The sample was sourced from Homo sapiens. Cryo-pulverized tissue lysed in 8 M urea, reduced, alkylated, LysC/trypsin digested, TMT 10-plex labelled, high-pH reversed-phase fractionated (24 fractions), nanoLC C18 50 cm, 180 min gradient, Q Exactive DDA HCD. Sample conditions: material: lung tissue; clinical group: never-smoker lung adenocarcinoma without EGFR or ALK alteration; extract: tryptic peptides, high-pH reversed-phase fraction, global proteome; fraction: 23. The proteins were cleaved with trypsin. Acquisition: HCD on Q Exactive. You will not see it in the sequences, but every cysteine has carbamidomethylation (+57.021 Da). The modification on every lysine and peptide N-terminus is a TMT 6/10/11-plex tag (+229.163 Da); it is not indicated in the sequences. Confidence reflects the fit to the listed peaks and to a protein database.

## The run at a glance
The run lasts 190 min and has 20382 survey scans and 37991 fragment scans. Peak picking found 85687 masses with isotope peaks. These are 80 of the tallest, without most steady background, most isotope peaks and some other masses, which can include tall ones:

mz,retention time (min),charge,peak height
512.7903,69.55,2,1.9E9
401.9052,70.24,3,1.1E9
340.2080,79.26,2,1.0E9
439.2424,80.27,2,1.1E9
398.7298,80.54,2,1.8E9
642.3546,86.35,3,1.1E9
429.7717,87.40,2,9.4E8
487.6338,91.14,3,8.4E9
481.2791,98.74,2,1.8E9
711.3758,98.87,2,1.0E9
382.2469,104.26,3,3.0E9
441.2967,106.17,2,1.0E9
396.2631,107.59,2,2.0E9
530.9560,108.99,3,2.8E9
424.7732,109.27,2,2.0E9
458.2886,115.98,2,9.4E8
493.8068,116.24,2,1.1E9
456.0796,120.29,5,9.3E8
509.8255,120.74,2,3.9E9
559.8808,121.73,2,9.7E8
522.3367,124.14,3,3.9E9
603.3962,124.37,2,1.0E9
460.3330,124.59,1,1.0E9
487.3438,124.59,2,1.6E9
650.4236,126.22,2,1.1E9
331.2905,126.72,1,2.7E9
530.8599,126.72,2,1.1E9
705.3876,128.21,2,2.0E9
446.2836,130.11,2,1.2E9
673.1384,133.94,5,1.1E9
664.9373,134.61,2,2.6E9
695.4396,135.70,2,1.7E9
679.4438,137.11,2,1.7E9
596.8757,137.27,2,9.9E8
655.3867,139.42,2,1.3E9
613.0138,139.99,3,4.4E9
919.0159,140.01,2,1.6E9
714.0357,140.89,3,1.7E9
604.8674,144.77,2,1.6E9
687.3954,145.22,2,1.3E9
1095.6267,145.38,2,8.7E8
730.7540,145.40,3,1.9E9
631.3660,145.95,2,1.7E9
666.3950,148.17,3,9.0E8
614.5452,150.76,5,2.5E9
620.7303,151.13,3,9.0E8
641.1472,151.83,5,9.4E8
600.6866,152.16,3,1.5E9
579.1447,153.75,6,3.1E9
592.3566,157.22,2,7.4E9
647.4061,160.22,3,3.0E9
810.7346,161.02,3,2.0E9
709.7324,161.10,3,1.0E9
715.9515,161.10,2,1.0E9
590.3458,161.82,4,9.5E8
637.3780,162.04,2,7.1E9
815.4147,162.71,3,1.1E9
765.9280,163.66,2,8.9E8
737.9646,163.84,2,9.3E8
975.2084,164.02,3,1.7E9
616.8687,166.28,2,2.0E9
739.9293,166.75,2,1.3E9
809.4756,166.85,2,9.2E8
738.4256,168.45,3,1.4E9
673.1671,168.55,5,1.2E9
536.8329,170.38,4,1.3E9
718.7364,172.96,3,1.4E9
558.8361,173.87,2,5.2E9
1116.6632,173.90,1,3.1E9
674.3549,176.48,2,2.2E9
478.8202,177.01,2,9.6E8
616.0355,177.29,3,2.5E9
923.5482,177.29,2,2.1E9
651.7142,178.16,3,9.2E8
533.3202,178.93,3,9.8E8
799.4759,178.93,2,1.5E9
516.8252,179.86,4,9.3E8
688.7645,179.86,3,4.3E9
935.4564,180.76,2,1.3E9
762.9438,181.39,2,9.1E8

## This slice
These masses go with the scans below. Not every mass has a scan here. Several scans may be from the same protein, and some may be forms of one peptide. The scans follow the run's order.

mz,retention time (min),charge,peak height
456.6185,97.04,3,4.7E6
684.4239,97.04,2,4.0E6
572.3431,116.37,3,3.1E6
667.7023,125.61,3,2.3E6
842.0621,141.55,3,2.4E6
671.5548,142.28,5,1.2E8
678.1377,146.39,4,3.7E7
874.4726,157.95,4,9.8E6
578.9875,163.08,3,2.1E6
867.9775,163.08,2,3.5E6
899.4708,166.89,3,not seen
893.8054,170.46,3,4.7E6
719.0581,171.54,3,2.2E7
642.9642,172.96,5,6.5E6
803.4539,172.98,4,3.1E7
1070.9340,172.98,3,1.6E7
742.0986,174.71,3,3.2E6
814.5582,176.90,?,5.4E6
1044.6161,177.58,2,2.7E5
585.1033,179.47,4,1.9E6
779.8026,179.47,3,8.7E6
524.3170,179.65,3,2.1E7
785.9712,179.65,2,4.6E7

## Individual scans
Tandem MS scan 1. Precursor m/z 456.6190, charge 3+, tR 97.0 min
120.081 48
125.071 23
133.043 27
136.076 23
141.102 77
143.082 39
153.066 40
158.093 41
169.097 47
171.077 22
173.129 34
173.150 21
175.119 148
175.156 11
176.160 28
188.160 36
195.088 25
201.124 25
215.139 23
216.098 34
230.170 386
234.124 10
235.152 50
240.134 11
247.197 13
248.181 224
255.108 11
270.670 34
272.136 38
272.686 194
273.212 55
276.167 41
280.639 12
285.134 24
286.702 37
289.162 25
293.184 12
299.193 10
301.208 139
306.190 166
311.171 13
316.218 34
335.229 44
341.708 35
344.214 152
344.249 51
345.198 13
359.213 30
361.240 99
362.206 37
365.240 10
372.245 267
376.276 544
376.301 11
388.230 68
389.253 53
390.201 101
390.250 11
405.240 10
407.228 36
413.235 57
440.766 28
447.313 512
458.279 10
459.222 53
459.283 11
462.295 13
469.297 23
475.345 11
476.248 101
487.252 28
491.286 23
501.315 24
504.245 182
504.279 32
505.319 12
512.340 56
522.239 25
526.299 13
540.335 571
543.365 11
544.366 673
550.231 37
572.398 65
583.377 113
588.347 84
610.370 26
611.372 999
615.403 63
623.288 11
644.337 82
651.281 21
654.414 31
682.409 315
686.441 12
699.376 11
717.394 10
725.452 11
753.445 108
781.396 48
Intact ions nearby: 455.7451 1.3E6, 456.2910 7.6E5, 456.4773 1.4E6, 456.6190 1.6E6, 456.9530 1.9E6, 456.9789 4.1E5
Ranked matches:
* AAPAAAAAPAK 99%
From: Large ribosomal subunit protein uL10 (RPLP0, P05388) (or a close relative)
Fragment assignments: 376.276: y1 | 447.313: y2 | 544.366: y3 | 272.686: y3^2 | 615.403: y4 | 686.441: y5 | 301.208: b1 | 372.245: b2 | 469.297: b3 | 540.335: b4 | 611.372: b5 | 682.409: b6 | 753.445: b7 | 273.212: a1 | 344.249: a2 | 512.340: a4 | 583.377: a5 | 654.414: a6 | 725.452: a7 | 141.102: internal-AP-CO | 143.082: internal-AA | 169.097: internal-AP | 240.134: internal-APA | 311.171: internal-APAA | 230.170: tag ion

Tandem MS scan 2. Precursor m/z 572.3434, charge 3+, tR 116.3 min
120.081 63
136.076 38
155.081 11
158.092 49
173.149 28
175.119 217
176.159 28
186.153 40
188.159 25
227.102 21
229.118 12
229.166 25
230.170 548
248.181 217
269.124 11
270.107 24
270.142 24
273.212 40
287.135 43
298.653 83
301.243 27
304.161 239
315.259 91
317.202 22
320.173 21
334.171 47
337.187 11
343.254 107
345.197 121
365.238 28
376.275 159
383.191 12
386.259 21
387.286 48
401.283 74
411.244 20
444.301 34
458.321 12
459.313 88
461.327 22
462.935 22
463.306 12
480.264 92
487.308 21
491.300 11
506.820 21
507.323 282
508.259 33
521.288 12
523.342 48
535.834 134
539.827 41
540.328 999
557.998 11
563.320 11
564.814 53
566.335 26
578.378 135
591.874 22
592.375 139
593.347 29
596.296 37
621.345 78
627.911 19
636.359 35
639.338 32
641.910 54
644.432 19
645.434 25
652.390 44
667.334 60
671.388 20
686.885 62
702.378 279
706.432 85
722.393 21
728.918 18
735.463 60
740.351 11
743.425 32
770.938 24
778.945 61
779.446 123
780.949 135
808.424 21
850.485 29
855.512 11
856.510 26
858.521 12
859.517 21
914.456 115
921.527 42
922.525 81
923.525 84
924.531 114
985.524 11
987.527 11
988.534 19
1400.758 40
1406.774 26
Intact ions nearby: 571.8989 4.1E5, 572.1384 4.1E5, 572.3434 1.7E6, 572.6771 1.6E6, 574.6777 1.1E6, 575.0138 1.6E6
Ranked matches:
* ITKPDGIVEER 99%
From: HCLS1-associated protein X-1 (HAX1, O00165)
Fragment assignments: 175.119: y1 | 304.161: y2 | 702.378: y6 | 914.456: y8 | 636.359: y9^2 | 686.885: y10^2 | 343.254: b1 | 444.301: b2 | 401.283: b3^2 | 507.323: b5^2 | 535.834: b6^2 | 592.375: b7^2 | 641.910: b8^2 | 706.432: b9^2 | 158.092: y1-NH3 | 287.135: y2-NH3 | 315.259: a1 | 566.335: parent-H2O^3 | 270.107: internal-PDG | 383.191: internal-PDGI | 671.388: internal-TKPD | 230.170: tag ion

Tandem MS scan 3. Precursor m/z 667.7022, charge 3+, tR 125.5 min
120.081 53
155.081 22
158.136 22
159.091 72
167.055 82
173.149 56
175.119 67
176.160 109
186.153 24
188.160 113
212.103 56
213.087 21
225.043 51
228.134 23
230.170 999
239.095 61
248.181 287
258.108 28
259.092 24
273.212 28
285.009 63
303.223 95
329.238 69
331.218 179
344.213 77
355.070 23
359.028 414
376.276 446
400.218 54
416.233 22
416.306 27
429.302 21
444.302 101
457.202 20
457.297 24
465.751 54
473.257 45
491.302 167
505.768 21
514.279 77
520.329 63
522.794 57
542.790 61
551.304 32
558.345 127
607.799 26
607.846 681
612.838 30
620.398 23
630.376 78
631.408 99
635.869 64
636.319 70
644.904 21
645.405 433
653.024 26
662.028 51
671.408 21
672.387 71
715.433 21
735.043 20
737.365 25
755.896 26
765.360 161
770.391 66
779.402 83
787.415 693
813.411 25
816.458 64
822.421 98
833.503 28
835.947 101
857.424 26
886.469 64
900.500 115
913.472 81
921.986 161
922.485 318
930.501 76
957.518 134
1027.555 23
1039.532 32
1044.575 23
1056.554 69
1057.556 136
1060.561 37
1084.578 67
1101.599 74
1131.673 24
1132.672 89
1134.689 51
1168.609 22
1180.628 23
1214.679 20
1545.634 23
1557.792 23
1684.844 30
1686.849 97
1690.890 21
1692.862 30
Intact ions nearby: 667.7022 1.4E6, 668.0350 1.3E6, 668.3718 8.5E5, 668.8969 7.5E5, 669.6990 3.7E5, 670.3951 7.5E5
Ranked matches:
* TLNNDLGPNWRDK 99%
From: Atypical kinase COQ8A, mitochondrial (COQ8A, Q8NI60)
Fragment assignments: 376.276: y1 | 491.302: y2 | 1044.575: y6 | 522.794: y6^2 | 1101.599: y7 | 551.304: y7^2 | 1214.679: y8 | 607.846: y8^2 | 1557.792: y11 | 779.402: y11^2 | 835.947: y12^2 | 331.218: b1 | 444.302: b2 | 558.345: b3 | 672.387: b4 | 787.415: b5 | 900.500: b6 | 957.518: b7 | 1168.609: b9 | 755.896: b11^2 | 813.411: b12^2 | 630.376: y3-NH3 | 816.458: y4-NH3 | 930.501: y5-NH3 | 465.751: y5-NH3^2 | 1027.555: y6-NH3 | 514.279: y6-NH3^2 | 1084.578: y7-NH3 | 542.790: y7-NH3^2 | 770.391: b5-NH3 | 303.223: a1 | 416.306: a2 | 662.028: parent-NH3^3 | 155.081: internal-GP | 212.103: internal-PN | 228.134: internal-LN | 457.202: internal-LNND | 159.091: immonium W | 230.170: tag ion

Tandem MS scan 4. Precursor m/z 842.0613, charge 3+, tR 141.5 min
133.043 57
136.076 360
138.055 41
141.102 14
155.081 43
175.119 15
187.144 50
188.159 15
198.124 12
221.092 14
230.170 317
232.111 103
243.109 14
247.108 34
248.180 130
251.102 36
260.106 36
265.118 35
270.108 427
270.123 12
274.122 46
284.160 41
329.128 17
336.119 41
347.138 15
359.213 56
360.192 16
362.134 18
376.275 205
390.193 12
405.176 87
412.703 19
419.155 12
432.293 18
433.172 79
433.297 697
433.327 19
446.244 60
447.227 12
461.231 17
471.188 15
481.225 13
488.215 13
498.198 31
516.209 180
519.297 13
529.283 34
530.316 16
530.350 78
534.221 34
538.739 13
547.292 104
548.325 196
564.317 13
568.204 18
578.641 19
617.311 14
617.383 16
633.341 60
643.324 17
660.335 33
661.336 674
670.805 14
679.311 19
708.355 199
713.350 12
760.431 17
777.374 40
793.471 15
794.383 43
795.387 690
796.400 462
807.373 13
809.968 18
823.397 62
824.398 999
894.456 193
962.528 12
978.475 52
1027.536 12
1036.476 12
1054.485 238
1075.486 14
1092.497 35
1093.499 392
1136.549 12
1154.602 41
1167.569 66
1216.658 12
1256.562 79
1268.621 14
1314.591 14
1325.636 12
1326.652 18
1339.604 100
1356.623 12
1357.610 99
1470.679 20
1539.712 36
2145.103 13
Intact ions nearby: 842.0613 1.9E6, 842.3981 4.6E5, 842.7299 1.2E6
Ranked matches:
* ESTNYPGDYTLCVSCDGK 99%
From: Tyrosine-protein kinase CSK (CSK, P41240)
Fragment assignments: 376.275: y1 | 433.297: y2 | 548.325: y3 | 708.355: y4 | 795.387: y5 | 894.456: y6 | 1054.485: y7 | 1167.569: y8 | 1268.621: y9 | 359.213: b1 | 446.244: b2 | 547.292: b3 | 661.336: b4 | 824.398: b5 | 978.475: b7 | 1093.499: b8 | 1256.562: b9 | 1357.610: b10 | 530.316: y3-H2O | 777.374: y5-H2O | 1036.476: y7-H2O | 529.283: b3-H2O | 643.324: b4-H2O | 807.373: b5-NH3 | 1075.486: b8-H2O | 1339.604: b10-H2O | 519.297: a3 | 633.341: a4 | 796.400: a5 | 155.081: internal-PG | 232.111: internal-CV-CO | 247.108: internal-YT-H2O | 260.106: internal-CV | 265.118: internal-YT | 270.108: internal-PGD | 274.122: internal-LC | 329.128: internal-CVS-H2O | 336.119: internal-GDY | 347.138: internal-CVS | 433.172: internal-YPGD | 534.221: internal-PGDYT | 133.043: immonium C(cam) | 136.076: immonium Y | 230.170: tag ion

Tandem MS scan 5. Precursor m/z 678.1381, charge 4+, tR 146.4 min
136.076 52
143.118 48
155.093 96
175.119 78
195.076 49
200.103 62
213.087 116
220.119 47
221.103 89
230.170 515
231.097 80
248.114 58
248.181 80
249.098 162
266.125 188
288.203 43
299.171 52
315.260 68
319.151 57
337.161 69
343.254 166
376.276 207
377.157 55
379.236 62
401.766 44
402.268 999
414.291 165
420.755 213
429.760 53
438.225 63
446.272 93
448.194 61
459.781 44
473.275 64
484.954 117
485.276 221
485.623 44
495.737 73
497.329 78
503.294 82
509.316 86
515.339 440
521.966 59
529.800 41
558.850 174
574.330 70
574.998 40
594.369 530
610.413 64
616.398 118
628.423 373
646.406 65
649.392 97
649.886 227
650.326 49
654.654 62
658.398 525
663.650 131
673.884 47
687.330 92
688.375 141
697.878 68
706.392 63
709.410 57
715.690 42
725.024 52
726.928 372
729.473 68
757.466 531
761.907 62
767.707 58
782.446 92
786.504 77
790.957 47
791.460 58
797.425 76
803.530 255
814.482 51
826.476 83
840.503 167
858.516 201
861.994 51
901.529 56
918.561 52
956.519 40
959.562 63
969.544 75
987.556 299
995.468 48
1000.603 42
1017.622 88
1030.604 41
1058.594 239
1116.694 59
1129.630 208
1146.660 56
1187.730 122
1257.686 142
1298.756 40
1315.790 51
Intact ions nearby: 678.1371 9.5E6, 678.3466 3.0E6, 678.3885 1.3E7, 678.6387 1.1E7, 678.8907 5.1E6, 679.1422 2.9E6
Ranked matches:
* LATLETEAAQHQAVVDGLTRK 99%
From: Protein phosphatase 1 regulatory subunit 21 (PPP1R21, Q6ZMI0)
Fragment assignments: 376.276: y1 | 803.530: y5 | 402.268: y5^2 | 918.561: y6 | 459.781: y6^2 | 1017.622: y7 | 509.316: y7^2 | 1116.694: y8 | 558.850: y8^2 | 1187.730: y9 | 594.369: y9^2 | 1315.790: y10 | 658.398: y10^2 | 726.928: y11^2 | 484.954: y11^3 | 790.957: y12^2 | 826.476: y13^2 | 861.994: y14^2 | 574.998: y14^3 | 343.254: b1 | 414.291: b2 | 515.339: b3 | 628.423: b4 | 757.466: b5 | 858.516: b6 | 987.556: b7 | 1058.594: b8 | 1129.630: b9 | 1257.686: b10 | 697.878: b11^2 | 761.907: b12^2 | 797.425: b13^2 | 616.398: y3-NH3 | 786.504: y5-NH3 | 901.529: y6-NH3 | 1000.603: y7-NH3 | 1298.756: y10-NH3 | 649.392: y10-H2O^2 | 649.886: y10-NH3^2 | 782.446: y12-NH3^2 | 497.329: b3-H2O | 610.413: b4-H2O | 840.503: b6-H2O | 969.544: b7-H2O | 315.260: a1 | 729.473: a5 | 959.562: a7 | 1030.604: a8 | 673.884: parent-NH3^4 | 200.103: internal-AQ | 213.087: internal-ET-H2O | 231.097: internal-ET | 266.125: internal-QH | 299.171: internal-QAV | 337.161: internal-AQH | 230.170: tag ion | 791.460: y12^2+i

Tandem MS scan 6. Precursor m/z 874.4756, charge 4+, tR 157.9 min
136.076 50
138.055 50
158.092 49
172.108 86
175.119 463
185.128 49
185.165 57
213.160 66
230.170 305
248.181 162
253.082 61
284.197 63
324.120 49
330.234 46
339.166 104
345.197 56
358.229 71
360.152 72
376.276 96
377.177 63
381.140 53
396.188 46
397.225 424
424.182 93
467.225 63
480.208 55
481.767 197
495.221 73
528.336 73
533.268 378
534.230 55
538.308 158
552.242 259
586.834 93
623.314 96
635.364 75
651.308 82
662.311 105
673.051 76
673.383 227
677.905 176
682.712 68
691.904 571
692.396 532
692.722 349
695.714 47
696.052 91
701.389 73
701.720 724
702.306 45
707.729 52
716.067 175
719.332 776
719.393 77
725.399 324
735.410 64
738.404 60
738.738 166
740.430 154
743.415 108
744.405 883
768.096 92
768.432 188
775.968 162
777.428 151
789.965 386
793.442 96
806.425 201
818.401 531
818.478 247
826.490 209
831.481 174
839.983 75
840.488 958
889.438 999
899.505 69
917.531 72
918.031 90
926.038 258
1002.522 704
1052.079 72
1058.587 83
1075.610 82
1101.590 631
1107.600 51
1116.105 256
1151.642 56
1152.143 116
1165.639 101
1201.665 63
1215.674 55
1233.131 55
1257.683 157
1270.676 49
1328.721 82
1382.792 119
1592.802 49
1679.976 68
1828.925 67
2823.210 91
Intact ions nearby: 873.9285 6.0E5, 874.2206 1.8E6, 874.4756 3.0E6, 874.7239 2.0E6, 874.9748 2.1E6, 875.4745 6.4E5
Ranked matches:
* QGLYDRLPPLPVTPGM(ox)EGAGVVIAVGEGVSDR 90%
From: Synaptic vesicle membrane protein VAT-1 homolog (VAT1, Q99536)
Fragment assignments: 175.119: y1 | 377.177: y3 | 533.268: y5 | 662.311: y6 | 719.332: y7 | 818.401: y8 | 889.438: y9 | 1002.522: y10 | 1101.590: y11 | 1257.683: y13 | 1328.721: y14 | 358.229: b1 | 528.336: b3 | 806.425: b5 | 481.767: b6^2 | 1075.610: b7 | 538.308: b7^2 | 586.834: b8^2 | 635.364: b9^2 | 1382.792: b10 | 691.904: b10^2 | 740.430: b11^2 | 789.965: b12^2 | 1679.976: b13 | 840.488: b13^2 | 917.531: b15^2 | 158.092: y1-NH3 | 360.152: y3-NH3 | 702.306: y7-NH3 | 673.383: b4-H2O | 1058.587: b7-NH3 | 831.481: b13-H2O^2 | 330.234: a1 | 185.128: internal-IA | 185.165: internal-VI-CO | 213.160: internal-VI | 284.197: internal-VIA | 136.076: immonium Y | 230.170: tag ion | 918.031: b15^2+i

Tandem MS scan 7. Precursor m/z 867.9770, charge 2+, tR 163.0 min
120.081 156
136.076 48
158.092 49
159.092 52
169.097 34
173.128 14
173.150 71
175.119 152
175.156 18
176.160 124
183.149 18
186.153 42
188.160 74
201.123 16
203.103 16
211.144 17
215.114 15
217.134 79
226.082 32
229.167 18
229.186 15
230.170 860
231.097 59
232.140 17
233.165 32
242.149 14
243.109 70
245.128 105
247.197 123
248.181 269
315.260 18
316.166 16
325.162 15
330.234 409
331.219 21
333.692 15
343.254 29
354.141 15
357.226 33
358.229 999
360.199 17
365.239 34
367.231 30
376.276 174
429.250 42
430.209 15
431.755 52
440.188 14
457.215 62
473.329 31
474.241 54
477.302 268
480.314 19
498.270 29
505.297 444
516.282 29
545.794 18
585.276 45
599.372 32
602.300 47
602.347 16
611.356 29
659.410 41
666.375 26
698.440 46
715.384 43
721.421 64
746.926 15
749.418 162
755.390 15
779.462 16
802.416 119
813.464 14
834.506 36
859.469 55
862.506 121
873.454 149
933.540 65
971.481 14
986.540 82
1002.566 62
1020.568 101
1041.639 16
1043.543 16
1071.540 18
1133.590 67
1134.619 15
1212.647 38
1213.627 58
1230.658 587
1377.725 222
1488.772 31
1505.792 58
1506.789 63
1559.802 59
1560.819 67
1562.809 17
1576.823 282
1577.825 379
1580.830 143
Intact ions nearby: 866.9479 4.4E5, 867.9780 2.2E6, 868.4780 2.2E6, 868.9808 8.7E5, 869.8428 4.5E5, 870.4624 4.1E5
Ranked matches:
* QFPFLASIQNQGR 99%
From: Azurocidin (AZU1, P20160)
Fragment assignments: 175.119: y1 | 232.140: y2 | 360.199: y3 | 474.241: y4 | 602.300: y5 | 715.384: y6 | 802.416: y7 | 873.454: y8 | 986.540: y9 | 1230.658: y11 | 1377.725: y12 | 358.229: b1 | 505.297: b2 | 602.347: b3 | 749.418: b4 | 862.506: b5 | 933.540: b6 | 1020.568: b7 | 158.092: y1-NH3 | 215.114: y2-NH3 | 457.215: y4-NH3 | 585.276: y5-NH3 | 1212.647: y11-H2O | 1213.627: y11-NH3 | 1002.566: b7-H2O | 330.234: a1 | 477.302: a2 | 721.421: a4 | 834.506: a5 | 859.469: parent-NH3^2 | 173.128: internal-SI-CO | 201.123: internal-SI | 217.134: internal-FP-CO | 242.149: internal-IQ | 243.109: internal-QN | 245.128: internal-FP | 429.250: internal-PFLA | 516.282: internal-PFLAS | 120.081: immonium F | 230.170: tag ion

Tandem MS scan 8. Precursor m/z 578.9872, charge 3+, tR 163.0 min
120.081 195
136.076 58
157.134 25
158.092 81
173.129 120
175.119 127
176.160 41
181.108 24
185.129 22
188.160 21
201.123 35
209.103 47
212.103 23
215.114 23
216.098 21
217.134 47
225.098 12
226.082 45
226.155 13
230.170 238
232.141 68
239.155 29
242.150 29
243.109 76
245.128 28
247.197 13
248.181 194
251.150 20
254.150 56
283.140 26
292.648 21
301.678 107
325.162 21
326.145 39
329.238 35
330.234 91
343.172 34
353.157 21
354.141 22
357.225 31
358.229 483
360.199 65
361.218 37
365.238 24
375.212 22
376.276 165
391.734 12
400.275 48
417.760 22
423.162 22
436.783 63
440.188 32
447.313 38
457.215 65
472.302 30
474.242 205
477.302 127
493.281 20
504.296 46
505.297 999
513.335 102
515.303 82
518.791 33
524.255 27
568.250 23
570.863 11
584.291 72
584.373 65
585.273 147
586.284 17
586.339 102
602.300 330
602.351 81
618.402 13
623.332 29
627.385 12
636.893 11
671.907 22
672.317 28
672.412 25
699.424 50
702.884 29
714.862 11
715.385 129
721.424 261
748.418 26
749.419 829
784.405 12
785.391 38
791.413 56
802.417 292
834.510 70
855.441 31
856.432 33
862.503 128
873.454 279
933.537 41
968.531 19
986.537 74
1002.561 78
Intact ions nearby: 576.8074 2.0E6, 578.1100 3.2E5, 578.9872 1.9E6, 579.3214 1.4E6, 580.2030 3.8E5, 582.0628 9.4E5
Same neutral mass as scan 7, in a different charge state and at about the same time. Recurring here: that scan's y2, y3, y4, y5, y6, y7, y8 and y9.
Ranked matches:
* QFPFLASIQNQGR 99%
From: Azurocidin (AZU1, P20160)
Fragment assignments: 175.119: y1 | 232.141: y2 | 360.199: y3 | 474.242: y4 | 602.300: y5 | 715.385: y6 | 802.417: y7 | 873.454: y8 | 986.537: y9 | 358.229: b1 | 505.297: b2 | 602.351: b3 | 749.419: b4 | 862.503: b5 | 933.537: b6 | 158.092: y1-NH3 | 215.114: y2-NH3 | 343.172: y3-NH3 | 457.215: y4-NH3 | 585.273: y5-NH3 | 784.405: y7-H2O | 785.391: y7-NH3 | 855.441: y8-H2O | 856.432: y8-NH3 | 968.531: y9-H2O | 1002.561: b7-H2O | 330.234: a1 | 477.302: a2 | 721.424: a4 | 834.510: a5 | 157.134: internal-LA-CO | 173.129: internal-SI-CO | 185.129: internal-LA | 201.123: internal-SI | 217.134: internal-FP-CO | 242.150: internal-IQ | 243.109: internal-QN | 245.128: internal-FP | 120.081: immonium F | 230.170: tag ion

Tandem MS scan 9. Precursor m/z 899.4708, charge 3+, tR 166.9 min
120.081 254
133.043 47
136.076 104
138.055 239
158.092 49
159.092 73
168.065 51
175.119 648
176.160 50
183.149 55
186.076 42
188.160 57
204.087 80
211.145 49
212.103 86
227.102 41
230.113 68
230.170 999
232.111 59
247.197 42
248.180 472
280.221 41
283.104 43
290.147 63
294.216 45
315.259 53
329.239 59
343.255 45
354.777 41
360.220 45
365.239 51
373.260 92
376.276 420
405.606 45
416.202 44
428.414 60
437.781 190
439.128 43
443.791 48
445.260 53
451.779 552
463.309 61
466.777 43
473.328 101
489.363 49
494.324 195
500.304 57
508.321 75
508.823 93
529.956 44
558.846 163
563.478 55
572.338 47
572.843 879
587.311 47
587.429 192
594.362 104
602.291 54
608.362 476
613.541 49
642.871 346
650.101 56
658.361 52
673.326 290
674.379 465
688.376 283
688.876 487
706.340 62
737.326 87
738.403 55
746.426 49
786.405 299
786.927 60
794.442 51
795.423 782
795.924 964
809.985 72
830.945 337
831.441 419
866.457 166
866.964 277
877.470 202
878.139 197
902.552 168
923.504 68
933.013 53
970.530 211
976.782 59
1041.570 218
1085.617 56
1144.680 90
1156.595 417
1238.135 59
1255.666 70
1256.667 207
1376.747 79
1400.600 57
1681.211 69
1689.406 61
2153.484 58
Ranked matches:
* KWELEACVDAALLATQM(ox)DR as its M+2 isotope 99%
From: Mesothelin (MSLN, Q13421)
Fragment assignments: 175.119: y1 | 290.147: y2 | 737.326: y6 | 587.429: b1 | 294.216: b1^2 | 902.552: b3 | 451.779: b3^2 | 508.321: b4^2 | 1144.680: b5 | 572.843: b5^2 | 608.362: b6^2 | 688.376: b7^2 | 795.423: b9^2 | 830.945: b10^2 | 866.457: b11^2 | 158.092: y1-NH3 | 673.326: y6-CH4SO | 970.530: y9-CH4SO | 1041.570: y10-CH4SO | 1156.595: y11-CH4SO | 602.291: y11-NH3^2 | 1255.666: y12-CH4SO | 877.470: parent-CH4SO^3 | 133.043: immonium C(cam) | 159.092: immonium W | 230.170: tag ion | 508.823: b4^2+i | 688.876: b7^2+i | 795.924: b9^2+i | 831.441: b10^2+i | 866.964: b11^2+i | 1256.667: y12-CH4SO+i

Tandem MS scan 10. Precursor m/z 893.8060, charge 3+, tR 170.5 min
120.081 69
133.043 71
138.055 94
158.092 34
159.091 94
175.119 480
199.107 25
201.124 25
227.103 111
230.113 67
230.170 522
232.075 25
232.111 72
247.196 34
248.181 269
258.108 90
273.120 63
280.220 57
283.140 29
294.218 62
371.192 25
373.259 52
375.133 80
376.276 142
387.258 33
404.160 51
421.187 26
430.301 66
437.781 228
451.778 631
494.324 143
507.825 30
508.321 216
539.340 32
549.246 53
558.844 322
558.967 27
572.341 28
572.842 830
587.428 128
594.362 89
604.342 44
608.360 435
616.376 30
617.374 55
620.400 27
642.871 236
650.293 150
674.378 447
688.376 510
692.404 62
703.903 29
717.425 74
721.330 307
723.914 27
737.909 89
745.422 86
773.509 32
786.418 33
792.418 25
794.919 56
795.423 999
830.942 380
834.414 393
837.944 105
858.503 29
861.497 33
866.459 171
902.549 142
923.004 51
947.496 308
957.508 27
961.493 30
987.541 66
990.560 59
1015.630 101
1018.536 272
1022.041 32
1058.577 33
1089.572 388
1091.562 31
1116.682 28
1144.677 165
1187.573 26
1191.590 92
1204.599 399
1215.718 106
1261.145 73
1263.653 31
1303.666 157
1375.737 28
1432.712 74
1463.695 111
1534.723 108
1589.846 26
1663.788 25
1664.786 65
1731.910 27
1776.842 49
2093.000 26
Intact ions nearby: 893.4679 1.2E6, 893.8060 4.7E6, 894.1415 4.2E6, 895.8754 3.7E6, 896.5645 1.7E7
Ranked matches:
* KWELEACVDAALLATQMDR as its M+1 isotope 99%
From: Mesothelin (MSLN, Q13421)
Fragment assignments: 175.119: y1 | 421.187: y3 | 549.246: y4 | 650.293: y5 | 721.330: y6 | 834.414: y7 | 947.496: y8 | 1018.536: y9 | 1089.572: y10 | 1204.599: y11 | 1303.666: y12 | 1463.695: y13 | 1534.723: y14 | 1663.788: y15 | 587.428: b1 | 294.218: b1^2 | 773.509: b2 | 387.258: b2^2 | 902.549: b3 | 451.778: b3^2 | 1015.630: b4 | 508.321: b4^2 | 1144.677: b5 | 572.842: b5^2 | 1215.718: b6 | 608.360: b6^2 | 1375.737: b7 | 688.376: b7^2 | 737.909: b8^2 | 1589.846: b9 | 795.423: b9^2 | 830.942: b10^2 | 1731.910: b11 | 866.459: b11^2 | 923.004: b12^2 | 158.092: y1-NH3 | 273.120: y2-NH3 | 404.160: y3-NH3 | 1187.573: y11-NH3 | 786.418: b9-H2O^2 | 1116.682: a5 | 230.113: internal-TQ | 232.075: internal-AC | 258.108: internal-DAA | 371.192: internal-DAAL | 375.133: internal-CVD | 133.043: immonium C(cam) | 159.091: immonium W | 230.170: tag ion | 1664.786: y15+i

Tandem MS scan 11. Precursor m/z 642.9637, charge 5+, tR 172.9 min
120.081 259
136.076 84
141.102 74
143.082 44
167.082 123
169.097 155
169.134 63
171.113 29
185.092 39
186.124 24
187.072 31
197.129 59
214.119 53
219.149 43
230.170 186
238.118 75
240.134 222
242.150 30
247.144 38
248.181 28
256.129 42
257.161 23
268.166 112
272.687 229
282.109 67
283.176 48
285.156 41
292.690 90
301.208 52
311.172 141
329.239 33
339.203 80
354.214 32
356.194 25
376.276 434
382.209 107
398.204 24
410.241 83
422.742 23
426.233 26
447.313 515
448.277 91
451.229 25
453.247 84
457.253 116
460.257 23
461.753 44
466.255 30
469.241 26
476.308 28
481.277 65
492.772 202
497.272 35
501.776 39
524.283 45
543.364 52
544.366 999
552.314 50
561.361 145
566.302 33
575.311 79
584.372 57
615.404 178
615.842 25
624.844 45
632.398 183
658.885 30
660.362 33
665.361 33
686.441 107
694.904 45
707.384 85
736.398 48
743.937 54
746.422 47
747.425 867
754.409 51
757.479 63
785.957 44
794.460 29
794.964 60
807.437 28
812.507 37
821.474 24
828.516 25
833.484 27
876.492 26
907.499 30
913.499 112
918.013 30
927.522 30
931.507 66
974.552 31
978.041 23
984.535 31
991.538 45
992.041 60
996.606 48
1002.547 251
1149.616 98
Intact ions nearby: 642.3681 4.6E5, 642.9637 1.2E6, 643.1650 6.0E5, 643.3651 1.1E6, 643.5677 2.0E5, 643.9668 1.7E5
Compared with scan 1, this peptide measures about 1842.95 Da heavier. The peaks in common include that scan's b1, y1, y2, y3, y3^2, y4 and y5.
Ranked matches:
* AFLADPSAFVAAAPVAAATTAAPAAAAAPAK 99%
From: Large ribosomal subunit protein uL10 (RPLP0, P05388)
Fragment assignments: 376.276: y1 | 447.313: y2 | 544.366: y3 | 272.687: y3^2 | 615.404: y4 | 686.441: y5 | 757.479: y6 | 828.516: y7 | 996.606: y9 | 301.208: b1 | 448.277: b2 | 561.361: b3 | 632.398: b4 | 747.425: b5 | 931.507: b7 | 1002.547: b8 | 1149.616: b9 | 913.499: b7-H2O | 984.535: b8-H2O | 974.552: a8 | 141.102: internal-AP-CO | 143.082: internal-AA | 167.082: internal-PS-H2O | 169.097: internal-AP | 169.134: internal-PV-CO | 171.113: internal-VA | 185.092: internal-PS | 187.072: internal-AD | 197.129: internal-PV | 214.119: internal-AAA | 219.149: internal-FV-CO | 238.118: internal-PSA-H2O | 240.134: internal-AAP | 242.150: internal-VAA | 247.144: internal-FV | 256.129: internal-PSA | 268.166: internal-APV | 285.156: internal-AAAA | 311.172: internal-AAAP | 339.203: internal-AAPV | 382.209: internal-PAAAA | 410.241: internal-PVAAA | 453.247: internal-PAAAAA | 120.081: immonium F | 230.170: tag ion

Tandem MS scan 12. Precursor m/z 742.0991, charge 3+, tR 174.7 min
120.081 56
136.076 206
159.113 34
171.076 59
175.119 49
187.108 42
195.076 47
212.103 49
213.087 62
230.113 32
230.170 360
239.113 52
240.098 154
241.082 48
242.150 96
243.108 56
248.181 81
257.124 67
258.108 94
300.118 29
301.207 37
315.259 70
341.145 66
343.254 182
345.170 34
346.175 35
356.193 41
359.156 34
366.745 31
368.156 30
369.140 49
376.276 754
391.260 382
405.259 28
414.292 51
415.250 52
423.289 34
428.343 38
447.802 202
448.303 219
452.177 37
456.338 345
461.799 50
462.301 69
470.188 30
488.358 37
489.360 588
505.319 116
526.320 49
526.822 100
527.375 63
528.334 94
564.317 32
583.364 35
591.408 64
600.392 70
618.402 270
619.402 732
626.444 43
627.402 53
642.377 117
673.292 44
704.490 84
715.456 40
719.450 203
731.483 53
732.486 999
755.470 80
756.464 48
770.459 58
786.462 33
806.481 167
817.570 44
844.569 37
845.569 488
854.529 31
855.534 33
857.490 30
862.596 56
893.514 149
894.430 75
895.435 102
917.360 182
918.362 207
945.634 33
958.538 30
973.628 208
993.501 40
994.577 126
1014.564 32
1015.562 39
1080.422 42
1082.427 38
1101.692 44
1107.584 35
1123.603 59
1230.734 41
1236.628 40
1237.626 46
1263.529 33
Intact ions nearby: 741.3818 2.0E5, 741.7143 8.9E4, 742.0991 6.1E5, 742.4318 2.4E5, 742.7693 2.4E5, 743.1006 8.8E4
Ranked matches:
* LLYLLQQETSSTELK 99%
From: Armadillo repeat-containing protein 8 (ARMC8, Q8IUR7)
Fragment assignments: 376.276: y1 | 489.360: y2 | 618.402: y3 | 719.450: y4 | 806.481: y5 | 893.514: y6 | 1123.603: y8 | 343.254: b1 | 456.338: b2 | 619.402: b3 | 732.486: b4 | 845.569: b5 | 973.628: b6 | 1101.692: b7 | 1230.734: b8 | 600.392: y3-H2O | 315.259: a1 | 428.343: a2 | 591.408: a3 | 704.490: a4 | 817.570: a5 | 945.634: a6 | 230.113: internal-QE-CO | 240.098: internal-QE-H2O | 242.150: internal-LQ | 257.124: internal-QQ | 258.108: internal-QE | 341.145: internal-QET-H2O | 359.156: internal-QET | 136.076: immonium Y | 230.170: tag ion

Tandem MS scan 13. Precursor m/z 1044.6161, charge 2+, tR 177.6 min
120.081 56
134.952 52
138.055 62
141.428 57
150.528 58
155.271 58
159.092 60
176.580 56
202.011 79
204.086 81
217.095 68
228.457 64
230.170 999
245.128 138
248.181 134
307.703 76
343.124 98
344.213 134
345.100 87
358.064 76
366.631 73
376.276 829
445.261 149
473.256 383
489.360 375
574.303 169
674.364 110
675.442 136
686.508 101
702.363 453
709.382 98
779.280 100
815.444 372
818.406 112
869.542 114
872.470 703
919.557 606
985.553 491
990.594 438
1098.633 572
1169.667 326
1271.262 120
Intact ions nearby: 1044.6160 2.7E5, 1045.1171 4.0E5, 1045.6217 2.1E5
Ranked matches:
* NETQLGIIAPFWLK 99%
From: Enoyl-CoA delta isomerase 1, mitochondrial (ECI1, P42126)
Fragment assignments: 376.276: y1 | 489.360: y2 | 675.442: y3 | 919.557: y5 | 990.594: y6 | 344.213: b1 | 473.256: b2 | 574.303: b3 | 702.363: b4 | 815.444: b5 | 872.470: b6 | 985.553: b7 | 1098.633: b8 | 1169.667: b9 | 445.261: a2 | 674.364: a4 | 245.128: internal-PF | 120.081: immonium F | 159.092: immonium W | 230.170: tag ion

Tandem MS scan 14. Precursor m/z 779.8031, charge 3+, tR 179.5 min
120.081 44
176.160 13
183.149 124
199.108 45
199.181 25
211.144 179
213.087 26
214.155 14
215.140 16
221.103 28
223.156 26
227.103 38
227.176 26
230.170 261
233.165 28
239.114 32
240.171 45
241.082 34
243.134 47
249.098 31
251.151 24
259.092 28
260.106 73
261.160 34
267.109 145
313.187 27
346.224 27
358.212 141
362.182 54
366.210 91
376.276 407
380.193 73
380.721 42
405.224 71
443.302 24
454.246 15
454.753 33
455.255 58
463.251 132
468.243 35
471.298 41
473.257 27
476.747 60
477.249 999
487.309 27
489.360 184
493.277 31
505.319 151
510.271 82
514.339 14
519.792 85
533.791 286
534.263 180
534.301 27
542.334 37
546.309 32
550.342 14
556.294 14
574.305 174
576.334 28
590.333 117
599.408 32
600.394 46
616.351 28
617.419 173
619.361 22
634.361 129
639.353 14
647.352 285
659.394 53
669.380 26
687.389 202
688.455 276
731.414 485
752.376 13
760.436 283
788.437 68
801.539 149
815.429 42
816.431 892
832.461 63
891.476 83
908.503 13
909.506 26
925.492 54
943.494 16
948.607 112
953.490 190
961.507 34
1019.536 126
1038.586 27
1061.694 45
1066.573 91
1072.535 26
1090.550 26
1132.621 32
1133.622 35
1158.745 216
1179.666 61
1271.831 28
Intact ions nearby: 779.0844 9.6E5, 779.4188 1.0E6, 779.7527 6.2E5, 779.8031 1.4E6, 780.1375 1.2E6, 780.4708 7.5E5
Ranked matches:
* ENTIEHLLPLFLAQLK 99%
From: Serine/threonine-protein phosphatase 2A 65 kDa regulatory subunit A beta isoform (PPP2R1B, P30154)
Fragment assignments: 376.276: y1 | 489.360: y2 | 617.419: y3 | 688.455: y4 | 801.539: y5 | 948.607: y6 | 1061.694: y7 | 1158.745: y8 | 1271.831: y9 | 473.257: b2 | 574.305: b3 | 687.389: b4 | 816.431: b5 | 953.490: b6 | 477.249: b6^2 | 1066.573: b7 | 533.791: b7^2 | 1179.666: b8 | 590.333: b8^2 | 599.408: y3-H2O | 600.394: y3-NH3 | 556.294: b3-H2O | 669.380: b4-H2O | 468.243: b6-H2O^2 | 546.309: a3 | 659.394: a4 | 788.437: a5 | 925.492: a6 | 1038.586: a7 | 183.149: internal-LP-CO | 199.181: internal-LL-CO | 211.144: internal-LP | 215.140: internal-TI | 223.156: internal-HL-CO | 227.176: internal-LL | 233.165: internal-LF-CO | 239.114: internal-EH-CO | 243.134: internal-IE | 249.098: internal-EH-H2O | 251.151: internal-HL | 261.160: internal-LF | 267.109: internal-EH | 313.187: internal-LAQ | 358.212: internal-PLF | 362.182: internal-IEH-H2O | 380.193: internal-IEH | 471.298: internal-LPLF | 493.277: internal-IEHL | 542.334: internal-PLFLA | 120.081: immonium F | 230.170: tag ion

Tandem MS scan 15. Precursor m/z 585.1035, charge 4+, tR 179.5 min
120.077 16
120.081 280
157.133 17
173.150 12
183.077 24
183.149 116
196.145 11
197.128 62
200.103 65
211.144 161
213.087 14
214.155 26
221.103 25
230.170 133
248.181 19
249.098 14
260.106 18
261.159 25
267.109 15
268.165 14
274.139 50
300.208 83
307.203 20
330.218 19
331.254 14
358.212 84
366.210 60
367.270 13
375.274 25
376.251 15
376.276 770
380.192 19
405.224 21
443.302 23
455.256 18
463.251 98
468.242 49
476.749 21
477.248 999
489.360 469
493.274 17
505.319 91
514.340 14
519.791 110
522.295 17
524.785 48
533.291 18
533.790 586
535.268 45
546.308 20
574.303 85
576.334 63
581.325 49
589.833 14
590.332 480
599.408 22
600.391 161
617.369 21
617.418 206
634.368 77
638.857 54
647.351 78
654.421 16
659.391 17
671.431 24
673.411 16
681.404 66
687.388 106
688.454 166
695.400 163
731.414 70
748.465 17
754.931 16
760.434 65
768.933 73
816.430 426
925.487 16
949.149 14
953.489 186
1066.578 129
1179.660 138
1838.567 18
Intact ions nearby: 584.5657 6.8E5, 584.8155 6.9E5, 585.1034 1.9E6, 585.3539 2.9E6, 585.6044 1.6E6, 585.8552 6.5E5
The same neutral mass as scan 14, in a different charge state and at about the same time. The peaks in common include scan 14's b7, b7^2, b8, b8^2, y1, y2, y3 and y4.
Ranked matches:
* ENTIEHLLPLFLAQLK 99%
From: Serine/threonine-protein phosphatase 2A 65 kDa regulatory subunit A beta isoform (PPP2R1B, P30154)
Fragment assignments: 376.276: y1 | 489.360: y2 | 617.418: y3 | 688.454: y4 | 574.303: b3 | 687.388: b4 | 816.430: b5 | 953.489: b6 | 477.248: b6^2 | 1066.578: b7 | 533.790: b7^2 | 1179.660: b8 | 590.332: b8^2 | 638.857: b9^2 | 695.400: b10^2 | 768.933: b11^2 | 599.408: y3-H2O | 600.391: y3-NH3 | 671.431: y4-NH3 | 468.242: b6-H2O^2 | 524.785: b7-H2O^2 | 581.325: b8-H2O^2 | 546.308: a3 | 659.391: a4 | 183.149: internal-LP-CO | 200.103: internal-AQ | 211.144: internal-LP | 249.098: internal-EH-H2O | 261.159: internal-LF | 267.109: internal-EH | 358.212: internal-PLF | 380.192: internal-IEH | 493.274: internal-IEHL | 120.081: immonium F | 230.170: tag ion

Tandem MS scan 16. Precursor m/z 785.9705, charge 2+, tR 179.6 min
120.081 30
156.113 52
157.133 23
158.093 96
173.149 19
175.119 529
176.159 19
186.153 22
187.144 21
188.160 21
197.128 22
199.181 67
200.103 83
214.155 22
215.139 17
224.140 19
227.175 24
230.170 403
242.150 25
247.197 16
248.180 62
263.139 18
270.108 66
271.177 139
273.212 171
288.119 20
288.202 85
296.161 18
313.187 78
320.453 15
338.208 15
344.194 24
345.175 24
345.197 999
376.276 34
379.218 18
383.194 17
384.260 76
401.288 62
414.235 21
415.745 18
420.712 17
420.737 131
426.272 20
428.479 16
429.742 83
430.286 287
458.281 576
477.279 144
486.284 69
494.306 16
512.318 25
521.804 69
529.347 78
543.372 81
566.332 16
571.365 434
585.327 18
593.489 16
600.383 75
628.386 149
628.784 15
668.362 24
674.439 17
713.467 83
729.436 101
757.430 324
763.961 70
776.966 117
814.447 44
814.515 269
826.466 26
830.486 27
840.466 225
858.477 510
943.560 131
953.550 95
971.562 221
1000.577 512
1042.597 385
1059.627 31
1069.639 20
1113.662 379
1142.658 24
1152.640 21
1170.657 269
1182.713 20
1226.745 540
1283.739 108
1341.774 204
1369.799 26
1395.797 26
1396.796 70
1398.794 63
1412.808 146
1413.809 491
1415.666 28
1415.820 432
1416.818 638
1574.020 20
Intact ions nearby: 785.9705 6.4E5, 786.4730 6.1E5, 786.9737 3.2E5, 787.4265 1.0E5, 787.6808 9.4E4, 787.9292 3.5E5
Ranked matches:
* DLLGETLAQLIR 99%
From: Glutathione hydrolase 5 proenzyme (GGT5, P36269)
Fragment assignments: 175.119: y1 | 288.202: y2 | 401.288: y3 | 529.347: y4 | 600.383: y5 | 713.467: y6 | 814.515: y7 | 943.560: y8 | 1000.577: y9 | 1113.662: y10 | 1226.745: y11 | 345.197: b1 | 458.281: b2 | 571.365: b3 | 628.386: b4 | 757.430: b5 | 858.477: b6 | 971.562: b7 | 1042.597: b8 | 1170.657: b9 | 1283.739: b10 | 158.093: y1-NH3 | 271.177: y2-NH3 | 384.260: y3-NH3 | 512.318: y4-NH3 | 840.466: b6-H2O | 953.550: b7-H2O | 1152.640: b9-H2O | 430.286: a2 | 543.372: a3 | 729.436: a5 | 830.486: a6 | 1142.658: a9 | 776.966: parent-H2O^2 | 187.144: internal-TL-CO | 197.128: internal-TL-H2O | 199.181: internal-LL-CO | 200.103: internal-AQ | 214.155: internal-QL-CO | 215.139: internal-TL | 227.175: internal-LL | 242.150: internal-QL | 270.108: internal-GET-H2O | 288.119: internal-GET | 313.187: internal-LAQ | 414.235: internal-TLAQ | 426.272: internal-LAQL | 230.170: tag ion

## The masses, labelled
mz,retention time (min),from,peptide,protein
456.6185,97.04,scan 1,AAPAAAAAPAK,RPLP0 (or a close relative)
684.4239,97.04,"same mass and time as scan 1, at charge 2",AAPAAAAAPAK,RPLP0 (or a close relative)
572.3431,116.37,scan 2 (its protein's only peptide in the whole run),ITKPDGIVEER,HAX1 (rests on one peptide)
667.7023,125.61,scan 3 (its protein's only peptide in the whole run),TLNNDLGPNWRDK,COQ8A (rests on one peptide)
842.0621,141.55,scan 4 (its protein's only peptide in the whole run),ESTNYPGDYTLCVSCDGK,CSK (rests on one peptide)
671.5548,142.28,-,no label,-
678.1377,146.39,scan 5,LATLETEAAQHQAVVDGLTRK,PPP1R21
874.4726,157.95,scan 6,QGLYDRLPPLPVTPGM(ox)EGAGVVIAVGEGVSDR,VAT1
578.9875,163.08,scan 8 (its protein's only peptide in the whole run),QFPFLASIQNQGR,AZU1 (rests on one peptide)
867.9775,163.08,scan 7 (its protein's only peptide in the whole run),QFPFLASIQNQGR,AZU1 (rests on one peptide)
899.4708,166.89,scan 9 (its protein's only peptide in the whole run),KWELEACVDAALLATQM(ox)DR as its M+2 isotope,MSLN (rests on one peptide)
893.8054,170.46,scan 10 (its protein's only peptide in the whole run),KWELEACVDAALLATQMDR as its M+1 isotope,MSLN (rests on one peptide)
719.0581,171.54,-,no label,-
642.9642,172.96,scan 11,AFLADPSAFVAAAPVAAATTAAPAAAAAPAK,RPLP0
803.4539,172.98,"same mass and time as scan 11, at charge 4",AFLADPSAFVAAAPVAAATTAAPAAAAAPAK,RPLP0
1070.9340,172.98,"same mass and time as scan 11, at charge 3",AFLADPSAFVAAAPVAAATTAAPAAAAAPAK,RPLP0
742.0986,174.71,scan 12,LLYLLQQETSSTELK,ARMC8
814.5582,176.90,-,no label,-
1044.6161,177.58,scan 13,NETQLGIIAPFWLK,ECI1
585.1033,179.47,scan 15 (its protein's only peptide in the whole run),ENTIEHLLPLFLAQLK,PPP2R1B (rests on one peptide)
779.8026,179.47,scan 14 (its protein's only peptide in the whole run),ENTIEHLLPLFLAQLK,PPP2R1B (rests on one peptide)
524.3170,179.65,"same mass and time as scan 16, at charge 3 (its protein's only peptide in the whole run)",DLLGETLAQLIR,GGT5 (rests on one peptide)
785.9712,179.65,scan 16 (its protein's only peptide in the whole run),DLLGETLAQLIR,GGT5 (rests on one peptide)

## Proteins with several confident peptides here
- Scans 1 and 11: 2 peptides of Large ribosomal subunit protein uL10 (RPLP0, P05388). These scans cover residues 267-297 of its 317 residues. 1 of the peptides could also come from a close relative.